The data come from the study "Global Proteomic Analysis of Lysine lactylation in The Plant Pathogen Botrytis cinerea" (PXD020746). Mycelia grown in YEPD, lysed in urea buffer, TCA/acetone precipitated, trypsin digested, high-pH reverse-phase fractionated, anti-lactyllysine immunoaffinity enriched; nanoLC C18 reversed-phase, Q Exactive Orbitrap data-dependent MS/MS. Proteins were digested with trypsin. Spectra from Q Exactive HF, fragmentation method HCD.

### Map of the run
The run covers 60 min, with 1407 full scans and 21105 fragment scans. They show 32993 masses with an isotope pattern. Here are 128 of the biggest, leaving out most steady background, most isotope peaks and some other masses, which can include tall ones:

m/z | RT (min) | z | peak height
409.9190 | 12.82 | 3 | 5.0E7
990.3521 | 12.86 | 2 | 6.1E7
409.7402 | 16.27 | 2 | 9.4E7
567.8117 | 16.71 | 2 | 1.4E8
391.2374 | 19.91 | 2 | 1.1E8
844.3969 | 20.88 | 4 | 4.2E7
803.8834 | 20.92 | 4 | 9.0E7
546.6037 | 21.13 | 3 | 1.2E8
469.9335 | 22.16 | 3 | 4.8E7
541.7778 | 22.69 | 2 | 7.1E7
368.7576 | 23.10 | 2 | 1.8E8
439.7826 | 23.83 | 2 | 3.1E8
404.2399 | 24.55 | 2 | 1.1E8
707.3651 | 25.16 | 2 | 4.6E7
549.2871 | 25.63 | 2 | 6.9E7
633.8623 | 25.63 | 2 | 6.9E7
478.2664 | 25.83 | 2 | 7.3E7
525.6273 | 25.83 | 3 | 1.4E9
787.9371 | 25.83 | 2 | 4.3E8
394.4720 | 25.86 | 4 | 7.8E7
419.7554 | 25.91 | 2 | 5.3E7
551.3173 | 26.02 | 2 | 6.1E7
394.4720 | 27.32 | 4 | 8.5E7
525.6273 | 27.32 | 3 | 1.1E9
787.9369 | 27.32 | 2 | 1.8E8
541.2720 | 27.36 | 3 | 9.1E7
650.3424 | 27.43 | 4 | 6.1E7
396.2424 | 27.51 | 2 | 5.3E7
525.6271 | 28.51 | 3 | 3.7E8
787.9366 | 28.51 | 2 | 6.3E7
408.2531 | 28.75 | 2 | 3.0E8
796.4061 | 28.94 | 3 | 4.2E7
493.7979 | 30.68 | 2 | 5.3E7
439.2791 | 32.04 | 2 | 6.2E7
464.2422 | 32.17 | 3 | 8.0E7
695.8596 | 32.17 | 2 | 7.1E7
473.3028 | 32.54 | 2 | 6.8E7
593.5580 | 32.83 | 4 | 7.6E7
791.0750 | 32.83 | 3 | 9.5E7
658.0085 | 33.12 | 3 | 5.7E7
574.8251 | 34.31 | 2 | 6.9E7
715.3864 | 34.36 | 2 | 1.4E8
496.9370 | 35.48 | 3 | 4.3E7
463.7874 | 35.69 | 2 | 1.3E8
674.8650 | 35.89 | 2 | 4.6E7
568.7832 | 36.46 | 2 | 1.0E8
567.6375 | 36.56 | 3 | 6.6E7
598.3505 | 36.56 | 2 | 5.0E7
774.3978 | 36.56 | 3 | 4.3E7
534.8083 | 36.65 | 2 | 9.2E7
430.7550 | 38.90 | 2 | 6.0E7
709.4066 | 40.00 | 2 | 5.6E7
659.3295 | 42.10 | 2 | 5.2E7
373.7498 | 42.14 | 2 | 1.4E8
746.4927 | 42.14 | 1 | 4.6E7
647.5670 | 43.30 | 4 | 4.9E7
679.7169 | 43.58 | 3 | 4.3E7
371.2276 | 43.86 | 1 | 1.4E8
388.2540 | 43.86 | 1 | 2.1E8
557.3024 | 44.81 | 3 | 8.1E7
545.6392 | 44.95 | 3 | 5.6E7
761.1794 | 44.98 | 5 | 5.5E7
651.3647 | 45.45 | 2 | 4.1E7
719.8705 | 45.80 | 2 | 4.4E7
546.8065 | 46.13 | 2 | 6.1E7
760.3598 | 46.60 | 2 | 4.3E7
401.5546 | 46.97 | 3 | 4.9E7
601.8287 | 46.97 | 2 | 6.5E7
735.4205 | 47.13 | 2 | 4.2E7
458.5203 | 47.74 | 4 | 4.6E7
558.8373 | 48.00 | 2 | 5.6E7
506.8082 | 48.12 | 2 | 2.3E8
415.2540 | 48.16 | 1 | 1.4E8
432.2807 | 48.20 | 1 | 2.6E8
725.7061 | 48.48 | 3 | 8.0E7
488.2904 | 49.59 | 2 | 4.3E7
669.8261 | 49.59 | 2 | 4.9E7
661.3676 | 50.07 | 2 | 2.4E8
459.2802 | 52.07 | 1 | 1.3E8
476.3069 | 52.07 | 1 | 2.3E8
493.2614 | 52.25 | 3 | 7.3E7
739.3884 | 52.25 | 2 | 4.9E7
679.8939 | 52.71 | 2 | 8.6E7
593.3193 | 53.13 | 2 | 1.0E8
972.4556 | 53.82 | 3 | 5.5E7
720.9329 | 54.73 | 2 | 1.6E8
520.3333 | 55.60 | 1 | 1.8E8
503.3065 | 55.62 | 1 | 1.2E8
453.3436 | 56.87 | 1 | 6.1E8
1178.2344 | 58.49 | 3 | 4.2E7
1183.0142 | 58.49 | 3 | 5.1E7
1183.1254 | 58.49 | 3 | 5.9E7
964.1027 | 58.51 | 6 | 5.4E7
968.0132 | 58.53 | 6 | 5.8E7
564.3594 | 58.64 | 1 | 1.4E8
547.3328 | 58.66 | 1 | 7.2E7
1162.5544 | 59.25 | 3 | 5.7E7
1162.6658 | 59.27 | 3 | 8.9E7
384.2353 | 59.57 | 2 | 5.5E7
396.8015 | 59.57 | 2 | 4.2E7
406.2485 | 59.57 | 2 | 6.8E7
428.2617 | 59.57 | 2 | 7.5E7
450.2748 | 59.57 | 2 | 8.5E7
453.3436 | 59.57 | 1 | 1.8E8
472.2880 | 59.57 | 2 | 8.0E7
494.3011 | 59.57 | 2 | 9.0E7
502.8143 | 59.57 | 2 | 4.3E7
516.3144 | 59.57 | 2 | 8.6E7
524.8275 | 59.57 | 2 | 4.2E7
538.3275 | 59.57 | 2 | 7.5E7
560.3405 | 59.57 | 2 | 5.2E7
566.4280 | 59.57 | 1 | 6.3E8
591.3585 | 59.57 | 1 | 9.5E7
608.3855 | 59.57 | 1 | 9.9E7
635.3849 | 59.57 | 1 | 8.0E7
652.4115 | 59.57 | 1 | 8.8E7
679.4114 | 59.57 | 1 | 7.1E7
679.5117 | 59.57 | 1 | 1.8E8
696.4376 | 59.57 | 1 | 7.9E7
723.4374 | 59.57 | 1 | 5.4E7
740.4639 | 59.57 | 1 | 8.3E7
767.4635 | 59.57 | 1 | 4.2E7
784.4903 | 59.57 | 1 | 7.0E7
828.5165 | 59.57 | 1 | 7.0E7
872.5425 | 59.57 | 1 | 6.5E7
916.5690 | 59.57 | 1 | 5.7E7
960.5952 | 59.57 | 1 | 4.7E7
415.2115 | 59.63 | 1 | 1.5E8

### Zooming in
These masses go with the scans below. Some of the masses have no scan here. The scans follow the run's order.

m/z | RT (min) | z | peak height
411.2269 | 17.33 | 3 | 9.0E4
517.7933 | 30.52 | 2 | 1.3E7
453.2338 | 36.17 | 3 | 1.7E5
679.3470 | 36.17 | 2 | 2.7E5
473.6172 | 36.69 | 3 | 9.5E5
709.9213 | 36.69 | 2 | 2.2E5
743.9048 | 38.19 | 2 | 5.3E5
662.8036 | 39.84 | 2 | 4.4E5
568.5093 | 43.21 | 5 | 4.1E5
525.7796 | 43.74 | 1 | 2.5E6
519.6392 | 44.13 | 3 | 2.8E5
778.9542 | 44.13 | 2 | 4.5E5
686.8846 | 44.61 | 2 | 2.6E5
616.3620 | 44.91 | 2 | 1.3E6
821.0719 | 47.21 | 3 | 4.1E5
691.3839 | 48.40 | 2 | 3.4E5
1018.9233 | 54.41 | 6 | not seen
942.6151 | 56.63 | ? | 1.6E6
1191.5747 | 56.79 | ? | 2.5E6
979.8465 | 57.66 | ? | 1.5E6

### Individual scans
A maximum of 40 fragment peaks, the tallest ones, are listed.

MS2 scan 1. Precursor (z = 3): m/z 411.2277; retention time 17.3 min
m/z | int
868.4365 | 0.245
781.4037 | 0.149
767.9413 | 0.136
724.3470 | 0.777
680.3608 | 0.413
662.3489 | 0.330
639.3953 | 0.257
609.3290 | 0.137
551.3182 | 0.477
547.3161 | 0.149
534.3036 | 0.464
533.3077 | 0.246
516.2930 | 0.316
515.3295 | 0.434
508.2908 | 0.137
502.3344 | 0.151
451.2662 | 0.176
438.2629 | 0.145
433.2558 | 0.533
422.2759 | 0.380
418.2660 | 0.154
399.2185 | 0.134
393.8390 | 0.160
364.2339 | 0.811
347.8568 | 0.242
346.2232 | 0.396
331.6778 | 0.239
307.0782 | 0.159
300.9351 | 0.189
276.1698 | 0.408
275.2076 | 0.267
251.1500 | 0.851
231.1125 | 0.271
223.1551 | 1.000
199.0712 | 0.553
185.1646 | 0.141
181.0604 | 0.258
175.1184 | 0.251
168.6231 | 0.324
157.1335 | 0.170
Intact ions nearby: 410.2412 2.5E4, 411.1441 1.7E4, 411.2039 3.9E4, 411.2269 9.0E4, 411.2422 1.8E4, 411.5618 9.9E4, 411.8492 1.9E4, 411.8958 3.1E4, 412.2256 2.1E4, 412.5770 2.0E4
Proposed peptide: HIISTEEFKK
Match confidence: very strong, 99%
Alternatives: none
Assigned peaks: 275.2076 is y2; 422.2759 is y3; 551.3182 is y4; 680.3608 is y5; 781.4037 is y6; 868.4365 is y7; 251.1500 is b2; 364.2339 is b3; 451.2662 is b4; 533.3077 is y4-H2O; 662.3489 is y5-H2O; 331.6778 is y5-H2O(2+); 346.2232 is b3-H2O; 433.2558 is b4-H2O; 534.3036 is b5-H2O; 223.1551 is a2; 276.1698 is internal FK

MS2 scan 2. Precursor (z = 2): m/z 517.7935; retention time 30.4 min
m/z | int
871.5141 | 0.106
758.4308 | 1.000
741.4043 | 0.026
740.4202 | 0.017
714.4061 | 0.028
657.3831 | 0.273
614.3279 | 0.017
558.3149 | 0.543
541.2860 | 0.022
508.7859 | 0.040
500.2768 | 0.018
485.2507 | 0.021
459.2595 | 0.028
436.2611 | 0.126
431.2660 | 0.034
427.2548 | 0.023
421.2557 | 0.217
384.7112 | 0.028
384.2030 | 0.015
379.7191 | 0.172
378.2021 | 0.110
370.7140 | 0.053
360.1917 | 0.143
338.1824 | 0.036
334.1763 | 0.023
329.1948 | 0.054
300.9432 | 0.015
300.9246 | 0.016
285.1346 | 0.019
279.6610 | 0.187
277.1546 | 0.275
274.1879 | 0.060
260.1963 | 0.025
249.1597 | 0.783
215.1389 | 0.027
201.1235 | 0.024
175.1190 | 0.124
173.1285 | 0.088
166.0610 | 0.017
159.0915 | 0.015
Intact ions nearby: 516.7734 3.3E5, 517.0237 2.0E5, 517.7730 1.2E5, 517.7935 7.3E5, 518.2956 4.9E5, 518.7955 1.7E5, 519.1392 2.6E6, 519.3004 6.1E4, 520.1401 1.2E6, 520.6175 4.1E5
Proposed peptide: YLTVHFVR
Match confidence: very strong, 99%
Alternatives: none
Assigned peaks: 175.1190 is y1; 274.1879 is y2; 421.2557 is y3; 558.3149 is y4; 279.6610 is y4(2+); 657.3831 is y5; 329.1948 is y5(2+); 758.4308 is y6; 379.7191 is y6(2+); 871.5141 is y7; 436.2611 is y7(2+); 277.1546 is b2; 378.2021 is b3; 614.3279 is b5; 541.2860 is y4-NH3; 740.4202 is y6-H2O; 741.4043 is y6-NH3; 370.7140 is y6-H2O(2+); 427.2548 is y7-H2O(2+); 360.1917 is b3-H2O; 459.2595 is b4-H2O; 249.1597 is a2; 508.7859 is prec-H2O(2+); 173.1285 is internal TV-CO; 201.1235 is internal TV; 215.1389 is internal LT; 285.1346 is internal HF; 338.1824 is internal TVH; 384.2030 is internal VHF; 485.2507 is internal TVHF

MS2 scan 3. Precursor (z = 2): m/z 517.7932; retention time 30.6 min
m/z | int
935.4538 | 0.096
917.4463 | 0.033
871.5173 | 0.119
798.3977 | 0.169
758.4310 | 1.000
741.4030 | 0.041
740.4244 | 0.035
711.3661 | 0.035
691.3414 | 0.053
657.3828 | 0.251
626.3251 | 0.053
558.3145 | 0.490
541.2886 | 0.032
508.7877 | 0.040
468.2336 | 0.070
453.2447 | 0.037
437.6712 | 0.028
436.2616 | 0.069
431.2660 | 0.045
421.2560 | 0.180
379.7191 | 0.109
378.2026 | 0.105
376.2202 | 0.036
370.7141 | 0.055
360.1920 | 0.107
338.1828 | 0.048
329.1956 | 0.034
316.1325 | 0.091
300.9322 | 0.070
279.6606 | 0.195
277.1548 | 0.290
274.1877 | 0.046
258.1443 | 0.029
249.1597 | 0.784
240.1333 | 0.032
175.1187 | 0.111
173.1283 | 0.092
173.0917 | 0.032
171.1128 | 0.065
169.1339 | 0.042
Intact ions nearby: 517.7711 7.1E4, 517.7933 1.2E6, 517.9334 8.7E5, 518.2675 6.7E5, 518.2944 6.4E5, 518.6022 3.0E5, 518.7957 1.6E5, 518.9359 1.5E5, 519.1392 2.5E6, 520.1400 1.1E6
Same precursor as scan 2 and at about the same time. Shared peaks include that scan's y4, y4(2+), y5, y5(2+), y6, y6(2+), y7 and y7(2+).
Proposed peptide: YLTVHFVR
Match confidence: very strong, 99%
Alternatives: none
Assigned peaks: 175.1187 is y1; 274.1877 is y2; 421.2560 is y3; 558.3145 is y4; 279.6606 is y4(2+); 657.3828 is y5; 329.1956 is y5(2+); 758.4310 is y6; 379.7191 is y6(2+); 871.5173 is y7; 436.2616 is y7(2+); 277.1548 is b2; 378.2026 is b3; 541.2886 is y4-NH3; 740.4244 is y6-H2O; 741.4030 is y6-NH3; 370.7141 is y6-H2O(2+); 360.1920 is b3-H2O; 249.1597 is a2; 508.7877 is prec-H2O(2+); 338.1828 is internal TVH

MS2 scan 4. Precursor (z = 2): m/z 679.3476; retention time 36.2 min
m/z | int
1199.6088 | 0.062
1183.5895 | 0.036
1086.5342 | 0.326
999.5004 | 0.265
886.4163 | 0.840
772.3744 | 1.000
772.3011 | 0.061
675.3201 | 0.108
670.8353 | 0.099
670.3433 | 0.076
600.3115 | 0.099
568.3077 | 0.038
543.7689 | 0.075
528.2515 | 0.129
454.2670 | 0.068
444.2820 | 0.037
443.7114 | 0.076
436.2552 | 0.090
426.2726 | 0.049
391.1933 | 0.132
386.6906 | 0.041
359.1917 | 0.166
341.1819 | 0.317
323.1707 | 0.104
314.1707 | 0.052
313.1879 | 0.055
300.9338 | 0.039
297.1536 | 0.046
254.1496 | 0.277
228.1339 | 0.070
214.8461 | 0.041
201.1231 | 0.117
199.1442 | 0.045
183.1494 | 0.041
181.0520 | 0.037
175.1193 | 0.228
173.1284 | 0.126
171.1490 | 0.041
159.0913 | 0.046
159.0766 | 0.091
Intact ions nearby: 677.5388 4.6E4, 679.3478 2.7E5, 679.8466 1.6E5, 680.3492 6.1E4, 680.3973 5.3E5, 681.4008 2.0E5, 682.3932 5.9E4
Proposed peptide: GTLSINPFHTDR
Match confidence: very strong, 99%
Alternatives: none
Assigned peaks: 175.1193 is y1; 391.1933 is y3; 528.2515 is y4; 675.3201 is y5; 772.3744 is y6; 386.6906 is y6(2+); 886.4163 is y7; 443.7114 is y7(2+); 999.5004 is y8; 1086.5342 is y9; 543.7689 is y9(2+); 1199.6088 is y10; 600.3115 is y10(2+); 159.0766 is b2; 359.1917 is b4; 254.1496 is b3-H2O; 341.1819 is b4-H2O; 454.2670 is b5-H2O; 568.3077 is b6-H2O; 670.3433 is prec-H2O(2+); 670.8353 is prec-NH3(2+); 173.1284 is internal LS-CO; 201.1231 is internal LS; 228.1339 is internal IN

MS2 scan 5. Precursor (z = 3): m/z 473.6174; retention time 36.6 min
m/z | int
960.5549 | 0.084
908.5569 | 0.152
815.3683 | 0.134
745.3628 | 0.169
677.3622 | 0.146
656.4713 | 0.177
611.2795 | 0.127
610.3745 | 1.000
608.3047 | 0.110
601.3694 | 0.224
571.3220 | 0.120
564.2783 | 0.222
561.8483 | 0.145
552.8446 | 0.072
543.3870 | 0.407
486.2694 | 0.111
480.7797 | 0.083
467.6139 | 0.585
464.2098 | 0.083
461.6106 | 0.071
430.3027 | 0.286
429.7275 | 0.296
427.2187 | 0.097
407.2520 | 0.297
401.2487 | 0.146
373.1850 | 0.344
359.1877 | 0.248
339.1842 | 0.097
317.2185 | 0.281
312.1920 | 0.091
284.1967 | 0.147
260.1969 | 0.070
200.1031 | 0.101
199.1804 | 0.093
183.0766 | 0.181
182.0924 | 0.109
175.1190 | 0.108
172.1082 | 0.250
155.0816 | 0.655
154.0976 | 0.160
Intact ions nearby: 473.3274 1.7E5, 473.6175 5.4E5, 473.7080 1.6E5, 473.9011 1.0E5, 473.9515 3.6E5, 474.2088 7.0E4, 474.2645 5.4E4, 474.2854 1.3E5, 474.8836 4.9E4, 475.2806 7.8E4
Proposed peptide: QAPK[+86.0368]DHIIIGLK
Match confidence: strong, 90%
Alternatives: none
Assigned peaks: 260.1969 is y2; 317.2185 is y3; 430.3027 is y4; 543.3870 is y5; 656.4713 is y6; 908.5569 is y8; 561.8483 is y9(2+); 610.3745 is y10(2+); 407.2520 is y10(3+); 200.1031 is b2; 552.8446 is y9-H2O(2+); 601.3694 is y10-H2O(2+); 182.0924 is b2-H2O; 183.0766 is b2-NH3; 608.3047 is b5-H2O; 745.3628 is b6-H2O; 373.1850 is b6-H2O(2+); 429.7275 is b7-H2O(2+); 486.2694 is b8-H2O(2+); 571.3220 is b10-H2O(2+); 172.1082 is a2; 467.6139 is prec-H2O(3+); 284.1967 is internal IIG; 312.1920 is internal PK[+86.0368]; 427.2187 is internal PK[+86.0368]D; 564.2783 is internal PK[+86.0368]DH; 677.3622 is internal PK[+86.0368]DHI

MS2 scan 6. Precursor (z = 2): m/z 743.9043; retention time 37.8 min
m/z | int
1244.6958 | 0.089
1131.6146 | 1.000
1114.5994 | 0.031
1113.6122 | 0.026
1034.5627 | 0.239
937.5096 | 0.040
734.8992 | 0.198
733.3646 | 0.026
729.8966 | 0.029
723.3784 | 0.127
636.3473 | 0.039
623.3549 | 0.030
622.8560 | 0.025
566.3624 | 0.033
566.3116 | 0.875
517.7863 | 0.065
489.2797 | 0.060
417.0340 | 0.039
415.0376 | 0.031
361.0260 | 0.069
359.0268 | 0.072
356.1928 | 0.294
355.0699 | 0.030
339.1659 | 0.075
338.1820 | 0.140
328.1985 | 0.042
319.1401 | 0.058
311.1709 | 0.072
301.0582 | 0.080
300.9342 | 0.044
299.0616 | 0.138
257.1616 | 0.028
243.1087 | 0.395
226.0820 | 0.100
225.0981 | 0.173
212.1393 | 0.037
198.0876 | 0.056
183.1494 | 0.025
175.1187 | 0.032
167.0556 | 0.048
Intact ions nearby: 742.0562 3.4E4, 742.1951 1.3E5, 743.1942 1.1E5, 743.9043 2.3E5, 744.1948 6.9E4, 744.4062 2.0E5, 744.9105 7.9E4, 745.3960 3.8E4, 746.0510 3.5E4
Proposed peptide: QNLPPK[+86.0368]SFGASVR
Match confidence: strong, 90%
Alternatives: none
Assigned peaks: 175.1187 is y1; 489.2797 is y5; 636.3473 is y6; 723.3784 is y7; 937.5096 is y8; 1034.5627 is y9; 517.7863 is y9(2+); 1131.6146 is y10; 566.3116 is y10(2+); 1244.6958 is y11; 622.8560 is y11(2+); 243.1087 is b2; 356.1928 is b3; 257.1616 is y2-NH3; 1113.6122 is y10-H2O; 1114.5994 is y10-NH3; 225.0981 is b2-H2O; 226.0820 is b2-NH3; 338.1820 is b3-H2O; 339.1659 is b3-NH3; 328.1985 is a3; 734.8992 is prec-H2O(2+); 623.3549 is y11(2+) M+1

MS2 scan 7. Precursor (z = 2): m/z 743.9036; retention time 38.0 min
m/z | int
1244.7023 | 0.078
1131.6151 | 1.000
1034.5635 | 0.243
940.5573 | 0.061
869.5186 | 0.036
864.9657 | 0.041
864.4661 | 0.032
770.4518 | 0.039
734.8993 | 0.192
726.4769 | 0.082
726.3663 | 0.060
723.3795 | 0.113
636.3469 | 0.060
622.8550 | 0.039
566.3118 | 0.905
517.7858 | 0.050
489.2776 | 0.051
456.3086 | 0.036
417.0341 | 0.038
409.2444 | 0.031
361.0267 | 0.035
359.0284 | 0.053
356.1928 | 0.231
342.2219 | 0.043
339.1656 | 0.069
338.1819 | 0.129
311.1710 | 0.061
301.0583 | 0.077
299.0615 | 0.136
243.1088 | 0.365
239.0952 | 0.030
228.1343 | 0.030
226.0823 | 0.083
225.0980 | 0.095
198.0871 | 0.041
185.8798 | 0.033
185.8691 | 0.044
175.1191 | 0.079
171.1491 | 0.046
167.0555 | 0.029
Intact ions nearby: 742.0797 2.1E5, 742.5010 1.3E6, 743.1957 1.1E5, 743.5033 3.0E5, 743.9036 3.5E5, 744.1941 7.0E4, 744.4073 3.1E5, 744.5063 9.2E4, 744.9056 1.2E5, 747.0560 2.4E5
Same precursor as scan 6 and at about the same time. Recurring here: that scan's y6, y7, y9, y9(2+), y10, y10(2+), y11 and y11(2+).
Proposed peptide: QNLPPK[+86.0368]SFGASVR
Match confidence: strong, 90%
Alternatives: none
Assigned peaks: 175.1191 is y1; 489.2776 is y5; 636.3469 is y6; 723.3795 is y7; 1034.5635 is y9; 517.7858 is y9(2+); 1131.6151 is y10; 566.3118 is y10(2+); 1244.7023 is y11; 622.8550 is y11(2+); 243.1088 is b2; 356.1928 is b3; 225.0980 is b2-H2O; 226.0823 is b2-NH3; 338.1819 is b3-H2O; 339.1656 is b3-NH3; 734.8993 is prec-H2O(2+); 228.1343 is internal NL; 409.2444 is internal PPK[+86.0368]

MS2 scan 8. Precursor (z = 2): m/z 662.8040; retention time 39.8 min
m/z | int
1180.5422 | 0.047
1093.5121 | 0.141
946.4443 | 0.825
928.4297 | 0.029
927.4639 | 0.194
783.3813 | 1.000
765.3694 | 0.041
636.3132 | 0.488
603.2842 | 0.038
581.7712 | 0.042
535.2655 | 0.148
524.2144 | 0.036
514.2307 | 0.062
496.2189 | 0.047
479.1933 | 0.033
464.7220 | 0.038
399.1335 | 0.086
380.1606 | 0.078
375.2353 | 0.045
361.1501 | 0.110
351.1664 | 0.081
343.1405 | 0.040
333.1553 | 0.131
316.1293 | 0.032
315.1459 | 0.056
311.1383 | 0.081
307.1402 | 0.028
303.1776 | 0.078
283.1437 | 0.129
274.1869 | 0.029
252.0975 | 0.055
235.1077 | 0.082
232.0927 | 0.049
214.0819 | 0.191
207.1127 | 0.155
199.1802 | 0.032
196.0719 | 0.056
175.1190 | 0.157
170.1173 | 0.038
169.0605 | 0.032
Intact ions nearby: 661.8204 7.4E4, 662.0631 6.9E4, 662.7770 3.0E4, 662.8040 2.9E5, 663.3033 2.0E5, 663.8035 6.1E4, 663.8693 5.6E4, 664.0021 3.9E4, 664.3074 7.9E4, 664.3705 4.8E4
Proposed peptide: GSSFYFTC[+57.0215]TVR
Match confidence: very strong, 99%
Alternatives: none
Assigned peaks: 175.1190 is y1; 274.1869 is y2; 375.2353 is y3; 535.2655 is y4; 636.3132 is y5; 783.3813 is y6; 946.4443 is y7; 1093.5121 is y8; 1180.5422 is y9; 232.0927 is b3; 765.3694 is y6-H2O; 928.4297 is y7-H2O; 464.7220 is y7-H2O(2+); 581.7712 is y9-H2O(2+); 214.0819 is b3-H2O; 361.1501 is b4-H2O; 524.2144 is b5-H2O; 207.1127 is internal SF-CO; 235.1077 is internal SF; 283.1437 is internal FY-CO; 311.1383 is internal FY

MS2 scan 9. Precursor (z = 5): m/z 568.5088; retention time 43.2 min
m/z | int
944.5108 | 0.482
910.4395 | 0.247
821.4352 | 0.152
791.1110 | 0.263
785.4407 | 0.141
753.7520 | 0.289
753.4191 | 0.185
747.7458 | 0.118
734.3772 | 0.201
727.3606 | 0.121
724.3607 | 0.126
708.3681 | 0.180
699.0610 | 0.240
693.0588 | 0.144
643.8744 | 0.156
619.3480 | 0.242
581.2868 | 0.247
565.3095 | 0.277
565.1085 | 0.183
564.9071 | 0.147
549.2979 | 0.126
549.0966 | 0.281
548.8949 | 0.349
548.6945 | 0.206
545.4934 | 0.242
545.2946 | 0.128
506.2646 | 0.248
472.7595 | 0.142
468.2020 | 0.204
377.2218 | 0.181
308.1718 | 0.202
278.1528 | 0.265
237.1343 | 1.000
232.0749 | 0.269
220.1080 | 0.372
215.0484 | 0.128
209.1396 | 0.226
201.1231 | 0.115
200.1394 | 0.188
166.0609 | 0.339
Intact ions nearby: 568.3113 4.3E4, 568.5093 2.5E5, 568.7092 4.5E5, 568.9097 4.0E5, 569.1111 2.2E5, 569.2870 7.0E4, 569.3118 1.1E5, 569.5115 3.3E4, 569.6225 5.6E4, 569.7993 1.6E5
Proposed peptide: VHAC[+57.0215]LYFIRPTGHTLKPLDIEVMK
Match confidence: very strong, 99%
Alternatives: none
Assigned peaks: 278.1528 is y2; 377.2218 is y3; 506.2646 is y4; 619.3480 is y5; 734.3772 is y6; 944.5108 is y8; 472.7595 is y8(2+); 643.8744 is y11(2+); 699.0610 is y18(3+); 753.4191 is y19(3+); 791.1110 is y20(3+); 548.6945 is y23(5+); 237.1343 is b2; 308.1718 is b3; 468.2020 is b4; 581.2868 is b5; 708.3681 is b12(2+); 821.4352 is b21(3+); 209.1396 is a2; 564.9071 is prec-H2O(5+); 565.1085 is prec-NH3(5+); 232.0749 is internal AC[+57.0215]; 548.8949 is y23(5+) M+1; 549.0966 is y23(5+) M+2; 549.2979 is y23(5+) M+3; 565.3095 is prec-NH3(5+) M+1; 753.7520 is y19(3+) M+1

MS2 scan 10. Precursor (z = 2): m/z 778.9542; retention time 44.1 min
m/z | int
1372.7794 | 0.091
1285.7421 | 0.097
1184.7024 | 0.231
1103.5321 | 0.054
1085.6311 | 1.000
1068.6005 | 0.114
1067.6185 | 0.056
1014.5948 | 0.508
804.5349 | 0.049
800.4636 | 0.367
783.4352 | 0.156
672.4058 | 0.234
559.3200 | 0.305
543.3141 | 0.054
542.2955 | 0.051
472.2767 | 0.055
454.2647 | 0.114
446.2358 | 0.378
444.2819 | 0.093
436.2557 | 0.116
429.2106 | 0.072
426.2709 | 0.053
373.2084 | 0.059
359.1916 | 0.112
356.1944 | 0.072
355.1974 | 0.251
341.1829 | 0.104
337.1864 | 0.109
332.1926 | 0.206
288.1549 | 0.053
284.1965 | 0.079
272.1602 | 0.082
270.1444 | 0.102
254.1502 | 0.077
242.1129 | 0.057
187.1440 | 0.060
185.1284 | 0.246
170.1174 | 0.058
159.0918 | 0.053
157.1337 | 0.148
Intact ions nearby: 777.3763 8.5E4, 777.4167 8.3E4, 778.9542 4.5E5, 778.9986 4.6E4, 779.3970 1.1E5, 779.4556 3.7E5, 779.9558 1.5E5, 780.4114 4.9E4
Proposed peptide: LASTVAK[+86.0368]QLLNGQK
Match confidence: strong, 90%
Alternatives: none
Assigned peaks: 332.1926 is y3; 446.2358 is y4; 559.3200 is y5; 672.4058 is y6; 800.4636 is y7; 1014.5948 is y8; 1085.6311 is y9; 1184.7024 is y10; 1285.7421 is y11; 1372.7794 is y12; 185.1284 is b2; 272.1602 is b3; 373.2084 is b4; 472.2767 is b5; 543.3141 is b6; 429.2106 is y4-NH3; 542.2955 is y5-NH3; 783.4352 is y7-NH3; 1068.6005 is y9-NH3; 254.1502 is b3-H2O; 355.1974 is b4-H2O; 454.2647 is b5-H2O; 157.1337 is a2; 444.2819 is a5; 270.1444 is internal STV-H2O; 288.1549 is internal STV; 359.1916 is internal ASTV

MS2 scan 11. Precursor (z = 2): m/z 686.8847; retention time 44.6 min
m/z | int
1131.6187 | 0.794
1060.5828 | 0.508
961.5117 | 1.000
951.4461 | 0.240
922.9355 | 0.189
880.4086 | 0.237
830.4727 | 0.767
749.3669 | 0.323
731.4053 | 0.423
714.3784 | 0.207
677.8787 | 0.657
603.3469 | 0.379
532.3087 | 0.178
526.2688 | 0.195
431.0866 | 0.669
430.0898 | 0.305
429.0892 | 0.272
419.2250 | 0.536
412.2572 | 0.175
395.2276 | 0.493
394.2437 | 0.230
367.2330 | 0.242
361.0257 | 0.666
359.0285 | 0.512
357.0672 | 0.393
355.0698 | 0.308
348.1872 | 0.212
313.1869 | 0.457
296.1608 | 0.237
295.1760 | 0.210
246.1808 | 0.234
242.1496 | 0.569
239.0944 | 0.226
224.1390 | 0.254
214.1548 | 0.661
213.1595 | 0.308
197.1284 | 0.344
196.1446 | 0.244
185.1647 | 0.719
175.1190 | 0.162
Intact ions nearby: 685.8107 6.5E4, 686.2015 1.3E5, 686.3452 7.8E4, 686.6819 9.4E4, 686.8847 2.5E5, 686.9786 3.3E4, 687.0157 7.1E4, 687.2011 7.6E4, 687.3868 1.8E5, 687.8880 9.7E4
Proposed peptide: QLAVMVQAIANSK
Match confidence: very strong, 99%
Alternatives: none
Assigned peaks: 348.1872 is y3; 419.2250 is y4; 532.3087 is y5; 603.3469 is y6; 731.4053 is y7; 830.4727 is y8; 961.5117 is y9; 1060.5828 is y10; 1131.6187 is y11; 242.1496 is b2; 313.1869 is b3; 412.2572 is b4; 714.3784 is y7-NH3; 224.1390 is b2-H2O; 295.1760 is b3-H2O; 296.1608 is b3-NH3; 394.2437 is b4-H2O; 395.2276 is b4-NH3; 526.2688 is b5-NH3; 214.1548 is a2; 677.8787 is prec-H2O(2+)

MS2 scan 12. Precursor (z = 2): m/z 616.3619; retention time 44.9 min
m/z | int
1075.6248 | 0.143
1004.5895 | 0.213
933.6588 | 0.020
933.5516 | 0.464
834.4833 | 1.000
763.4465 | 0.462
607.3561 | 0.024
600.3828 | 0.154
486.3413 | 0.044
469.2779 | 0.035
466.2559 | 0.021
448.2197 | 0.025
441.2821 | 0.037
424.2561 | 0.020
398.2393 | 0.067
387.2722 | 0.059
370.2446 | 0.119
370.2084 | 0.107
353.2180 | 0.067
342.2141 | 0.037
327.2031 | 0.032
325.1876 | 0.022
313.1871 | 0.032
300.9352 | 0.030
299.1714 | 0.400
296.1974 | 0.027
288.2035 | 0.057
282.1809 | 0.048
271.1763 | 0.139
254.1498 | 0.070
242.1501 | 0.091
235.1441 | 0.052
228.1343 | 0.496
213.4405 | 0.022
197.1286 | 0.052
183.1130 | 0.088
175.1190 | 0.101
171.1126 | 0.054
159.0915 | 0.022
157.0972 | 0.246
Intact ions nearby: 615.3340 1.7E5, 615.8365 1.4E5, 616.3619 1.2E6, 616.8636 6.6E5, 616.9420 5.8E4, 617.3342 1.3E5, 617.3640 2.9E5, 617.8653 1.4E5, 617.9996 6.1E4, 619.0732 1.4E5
Proposed peptide: GVAAVAYNVVLR
Match confidence: very strong, 99%
Alternatives: none
Assigned peaks: 175.1190 is y1; 288.2035 is y2; 387.2722 is y3; 486.3413 is y4; 600.3828 is y5; 763.4465 is y6; 834.4833 is y7; 933.5516 is y8; 1004.5895 is y9; 1075.6248 is y10; 157.0972 is b2; 228.1343 is b3; 299.1714 is b4; 398.2393 is b5; 469.2779 is b6; 271.1763 is y2-NH3; 370.2446 is y3-NH3; 441.2821 is a6; 607.3561 is prec-H2O(2+); 171.1126 is internal VA; 242.1501 is internal VAA; 313.1871 is internal NVV; 448.2197 is internal VAYN

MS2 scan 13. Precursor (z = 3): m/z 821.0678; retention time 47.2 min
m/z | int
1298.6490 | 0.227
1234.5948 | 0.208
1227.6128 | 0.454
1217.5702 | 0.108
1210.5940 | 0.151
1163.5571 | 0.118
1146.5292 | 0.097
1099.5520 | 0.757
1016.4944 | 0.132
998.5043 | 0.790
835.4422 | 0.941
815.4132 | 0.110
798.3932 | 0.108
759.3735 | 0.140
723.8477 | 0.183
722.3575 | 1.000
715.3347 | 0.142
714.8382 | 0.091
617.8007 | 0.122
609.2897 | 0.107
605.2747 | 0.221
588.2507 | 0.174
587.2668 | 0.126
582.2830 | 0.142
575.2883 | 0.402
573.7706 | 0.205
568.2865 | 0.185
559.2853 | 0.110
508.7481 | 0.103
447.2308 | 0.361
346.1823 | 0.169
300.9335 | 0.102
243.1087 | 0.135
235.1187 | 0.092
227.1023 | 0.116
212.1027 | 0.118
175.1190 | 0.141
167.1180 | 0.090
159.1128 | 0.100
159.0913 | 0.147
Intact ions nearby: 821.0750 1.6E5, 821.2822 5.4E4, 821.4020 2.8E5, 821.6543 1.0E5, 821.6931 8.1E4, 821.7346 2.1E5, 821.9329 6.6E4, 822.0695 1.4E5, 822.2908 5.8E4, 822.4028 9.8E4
Proposed peptide: QNPHQPLSNFAQTYLFQTGNR
Match confidence: strong, 90%
Alternatives: none
Assigned peaks: 175.1190 is y1; 346.1823 is y3; 447.2308 is y4; 575.2883 is y5; 722.3575 is y6; 835.4422 is y7; 998.5043 is y8; 1099.5520 is y9; 1227.6128 is y10; 1298.6490 is y11; 243.1087 is b2; 605.2747 is b5; 815.4132 is b7; 1016.4944 is b9; 508.7481 is b9(2+); 1163.5571 is b10; 582.2830 is b10(2+); 1234.5948 is b11; 617.8007 is b11(2+); 1210.5940 is y10-NH3; 587.2668 is b5-H2O; 588.2507 is b5-NH3; 798.3932 is b7-NH3; 1146.5292 is b10-NH3; 573.7706 is b10-NH3(2+); 1217.5702 is b11-NH3; 609.2897 is b11-NH3(2+); 723.8477 is b13-NH3(2+); 212.1027 is internal NP; 235.1187 is internal PH; 559.2853 is internal PLSNF

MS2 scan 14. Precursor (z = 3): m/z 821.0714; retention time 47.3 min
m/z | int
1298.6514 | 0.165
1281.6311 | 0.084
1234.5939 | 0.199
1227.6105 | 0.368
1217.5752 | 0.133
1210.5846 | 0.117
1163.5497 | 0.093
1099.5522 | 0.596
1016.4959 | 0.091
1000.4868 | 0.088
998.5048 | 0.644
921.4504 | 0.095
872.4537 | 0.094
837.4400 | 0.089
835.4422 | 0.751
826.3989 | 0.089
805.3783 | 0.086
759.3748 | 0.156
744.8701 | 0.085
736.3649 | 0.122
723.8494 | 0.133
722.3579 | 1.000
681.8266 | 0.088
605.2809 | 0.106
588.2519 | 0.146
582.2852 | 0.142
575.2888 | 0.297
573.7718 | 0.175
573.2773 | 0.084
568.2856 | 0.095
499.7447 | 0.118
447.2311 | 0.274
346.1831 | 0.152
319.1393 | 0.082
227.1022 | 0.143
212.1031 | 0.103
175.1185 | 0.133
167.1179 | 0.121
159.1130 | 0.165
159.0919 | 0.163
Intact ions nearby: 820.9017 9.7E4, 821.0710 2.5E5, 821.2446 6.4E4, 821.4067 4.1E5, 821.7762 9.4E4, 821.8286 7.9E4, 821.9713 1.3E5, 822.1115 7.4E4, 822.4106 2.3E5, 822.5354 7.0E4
The same precursor as scan 13 and at about the same time. The peaks in common include that scan's y4, y5, y6, y7, y8, y9, y10 and y11.
Proposed peptide: QNPHQPLSNFAQTYLFQTGNR
Match confidence: very strong, 99%
Alternatives: none
Assigned peaks: 175.1185 is y1; 346.1831 is y3; 447.2311 is y4; 575.2888 is y5; 722.3579 is y6; 835.4422 is y7; 998.5048 is y8; 1099.5522 is y9; 1227.6105 is y10; 1298.6514 is y11; 605.2809 is b5; 1016.4959 is b9; 1163.5497 is b10; 582.2852 is b10(2+); 1234.5939 is b11; 681.8266 is b12(2+); 1210.5846 is y10-NH3; 1281.6311 is y11-NH3; 588.2519 is b5-NH3; 499.7447 is b9-H2O(2+); 573.2773 is b10-H2O(2+); 573.7718 is b10-NH3(2+); 1217.5752 is b11-NH3; 805.3783 is b14-NH3(2+); 212.1031 is internal NP

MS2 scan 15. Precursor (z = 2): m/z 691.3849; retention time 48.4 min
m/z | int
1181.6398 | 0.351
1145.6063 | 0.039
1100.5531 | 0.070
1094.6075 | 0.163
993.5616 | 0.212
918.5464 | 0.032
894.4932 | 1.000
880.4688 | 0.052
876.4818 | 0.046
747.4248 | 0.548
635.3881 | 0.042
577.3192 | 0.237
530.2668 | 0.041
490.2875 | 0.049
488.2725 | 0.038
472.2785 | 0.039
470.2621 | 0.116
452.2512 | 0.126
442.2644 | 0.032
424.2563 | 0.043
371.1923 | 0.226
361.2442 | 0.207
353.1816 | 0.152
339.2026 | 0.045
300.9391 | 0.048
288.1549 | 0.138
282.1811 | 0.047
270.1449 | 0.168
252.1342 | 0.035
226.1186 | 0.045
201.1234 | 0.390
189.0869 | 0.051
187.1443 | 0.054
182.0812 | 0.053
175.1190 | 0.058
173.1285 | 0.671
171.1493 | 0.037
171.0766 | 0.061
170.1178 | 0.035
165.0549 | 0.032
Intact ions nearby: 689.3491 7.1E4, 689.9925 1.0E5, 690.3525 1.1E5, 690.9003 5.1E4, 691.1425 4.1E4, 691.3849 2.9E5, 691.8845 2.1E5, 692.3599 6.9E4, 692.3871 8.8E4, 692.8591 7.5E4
Proposed peptide: SLSTVFGLSEK[+86.0368]K
Match confidence: moderate, 80%
Alternatives: SLSTVFGLSEKK[+86.0368], very weak, 5%
Assigned peaks, taking the likeliest candidate: 361.2442 is y2; 490.2875 is y3; 577.3192 is y4; 747.4248 is y6; 894.4932 is y7; 993.5616 is y8; 1094.6075 is y9; 1181.6398 is y10; 201.1234 is b2; 288.1549 is b3; 488.2725 is b5; 472.2785 is y3-H2O; 876.4818 is y7-H2O; 270.1449 is b3-H2O; 371.1923 is b4-H2O; 470.2621 is b5-H2O; 173.1285 is a2; 171.0766 is internal ST-H2O; 189.0869 is internal ST

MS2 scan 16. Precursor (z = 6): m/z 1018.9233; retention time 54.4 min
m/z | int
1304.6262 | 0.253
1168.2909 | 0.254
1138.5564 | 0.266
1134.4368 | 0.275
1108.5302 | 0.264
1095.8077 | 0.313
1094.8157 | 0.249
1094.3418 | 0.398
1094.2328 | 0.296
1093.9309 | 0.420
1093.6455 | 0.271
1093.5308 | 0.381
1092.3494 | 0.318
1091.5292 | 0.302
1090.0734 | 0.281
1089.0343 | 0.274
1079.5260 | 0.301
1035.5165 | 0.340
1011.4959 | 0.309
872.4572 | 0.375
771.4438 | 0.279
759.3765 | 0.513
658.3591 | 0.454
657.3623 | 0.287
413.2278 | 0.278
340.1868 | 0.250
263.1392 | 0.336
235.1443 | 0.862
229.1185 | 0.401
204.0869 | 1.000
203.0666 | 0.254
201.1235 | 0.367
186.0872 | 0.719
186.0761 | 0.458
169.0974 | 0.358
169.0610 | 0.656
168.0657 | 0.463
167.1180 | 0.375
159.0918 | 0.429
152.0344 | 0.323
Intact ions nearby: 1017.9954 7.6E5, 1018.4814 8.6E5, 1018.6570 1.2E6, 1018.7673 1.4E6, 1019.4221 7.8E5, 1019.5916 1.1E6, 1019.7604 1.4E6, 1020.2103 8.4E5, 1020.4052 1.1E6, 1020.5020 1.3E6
Proposed peptide: unknown

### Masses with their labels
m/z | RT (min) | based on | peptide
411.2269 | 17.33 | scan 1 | HIISTEEFKK
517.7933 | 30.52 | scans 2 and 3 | YLTVHFVR
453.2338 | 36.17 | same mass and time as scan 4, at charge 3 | GTLSINPFHTDR
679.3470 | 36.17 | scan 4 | GTLSINPFHTDR
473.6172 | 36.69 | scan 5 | QAPK[+86.0368]DHIIIGLK
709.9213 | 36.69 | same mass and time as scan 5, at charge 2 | QAPK[+86.0368]DHIIIGLK
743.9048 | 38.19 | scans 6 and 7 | QNLPPK[+86.0368]SFGASVR
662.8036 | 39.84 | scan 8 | GSSFYFTC[+57.0215]TVR
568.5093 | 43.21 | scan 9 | VHAC[+57.0215]LYFIRPTGHTLKPLDIEVMK
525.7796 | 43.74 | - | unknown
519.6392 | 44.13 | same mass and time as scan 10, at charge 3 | LASTVAK[+86.0368]QLLNGQK
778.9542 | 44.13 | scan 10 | LASTVAK[+86.0368]QLLNGQK
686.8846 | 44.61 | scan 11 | QLAVMVQAIANSK
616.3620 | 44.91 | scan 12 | GVAAVAYNVVLR
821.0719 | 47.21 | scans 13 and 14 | QNPHQPLSNFAQTYLFQTGNR
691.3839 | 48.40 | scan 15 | SLSTVFGLSEK[+86.0368]K (site uncertain)
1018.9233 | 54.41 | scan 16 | unknown
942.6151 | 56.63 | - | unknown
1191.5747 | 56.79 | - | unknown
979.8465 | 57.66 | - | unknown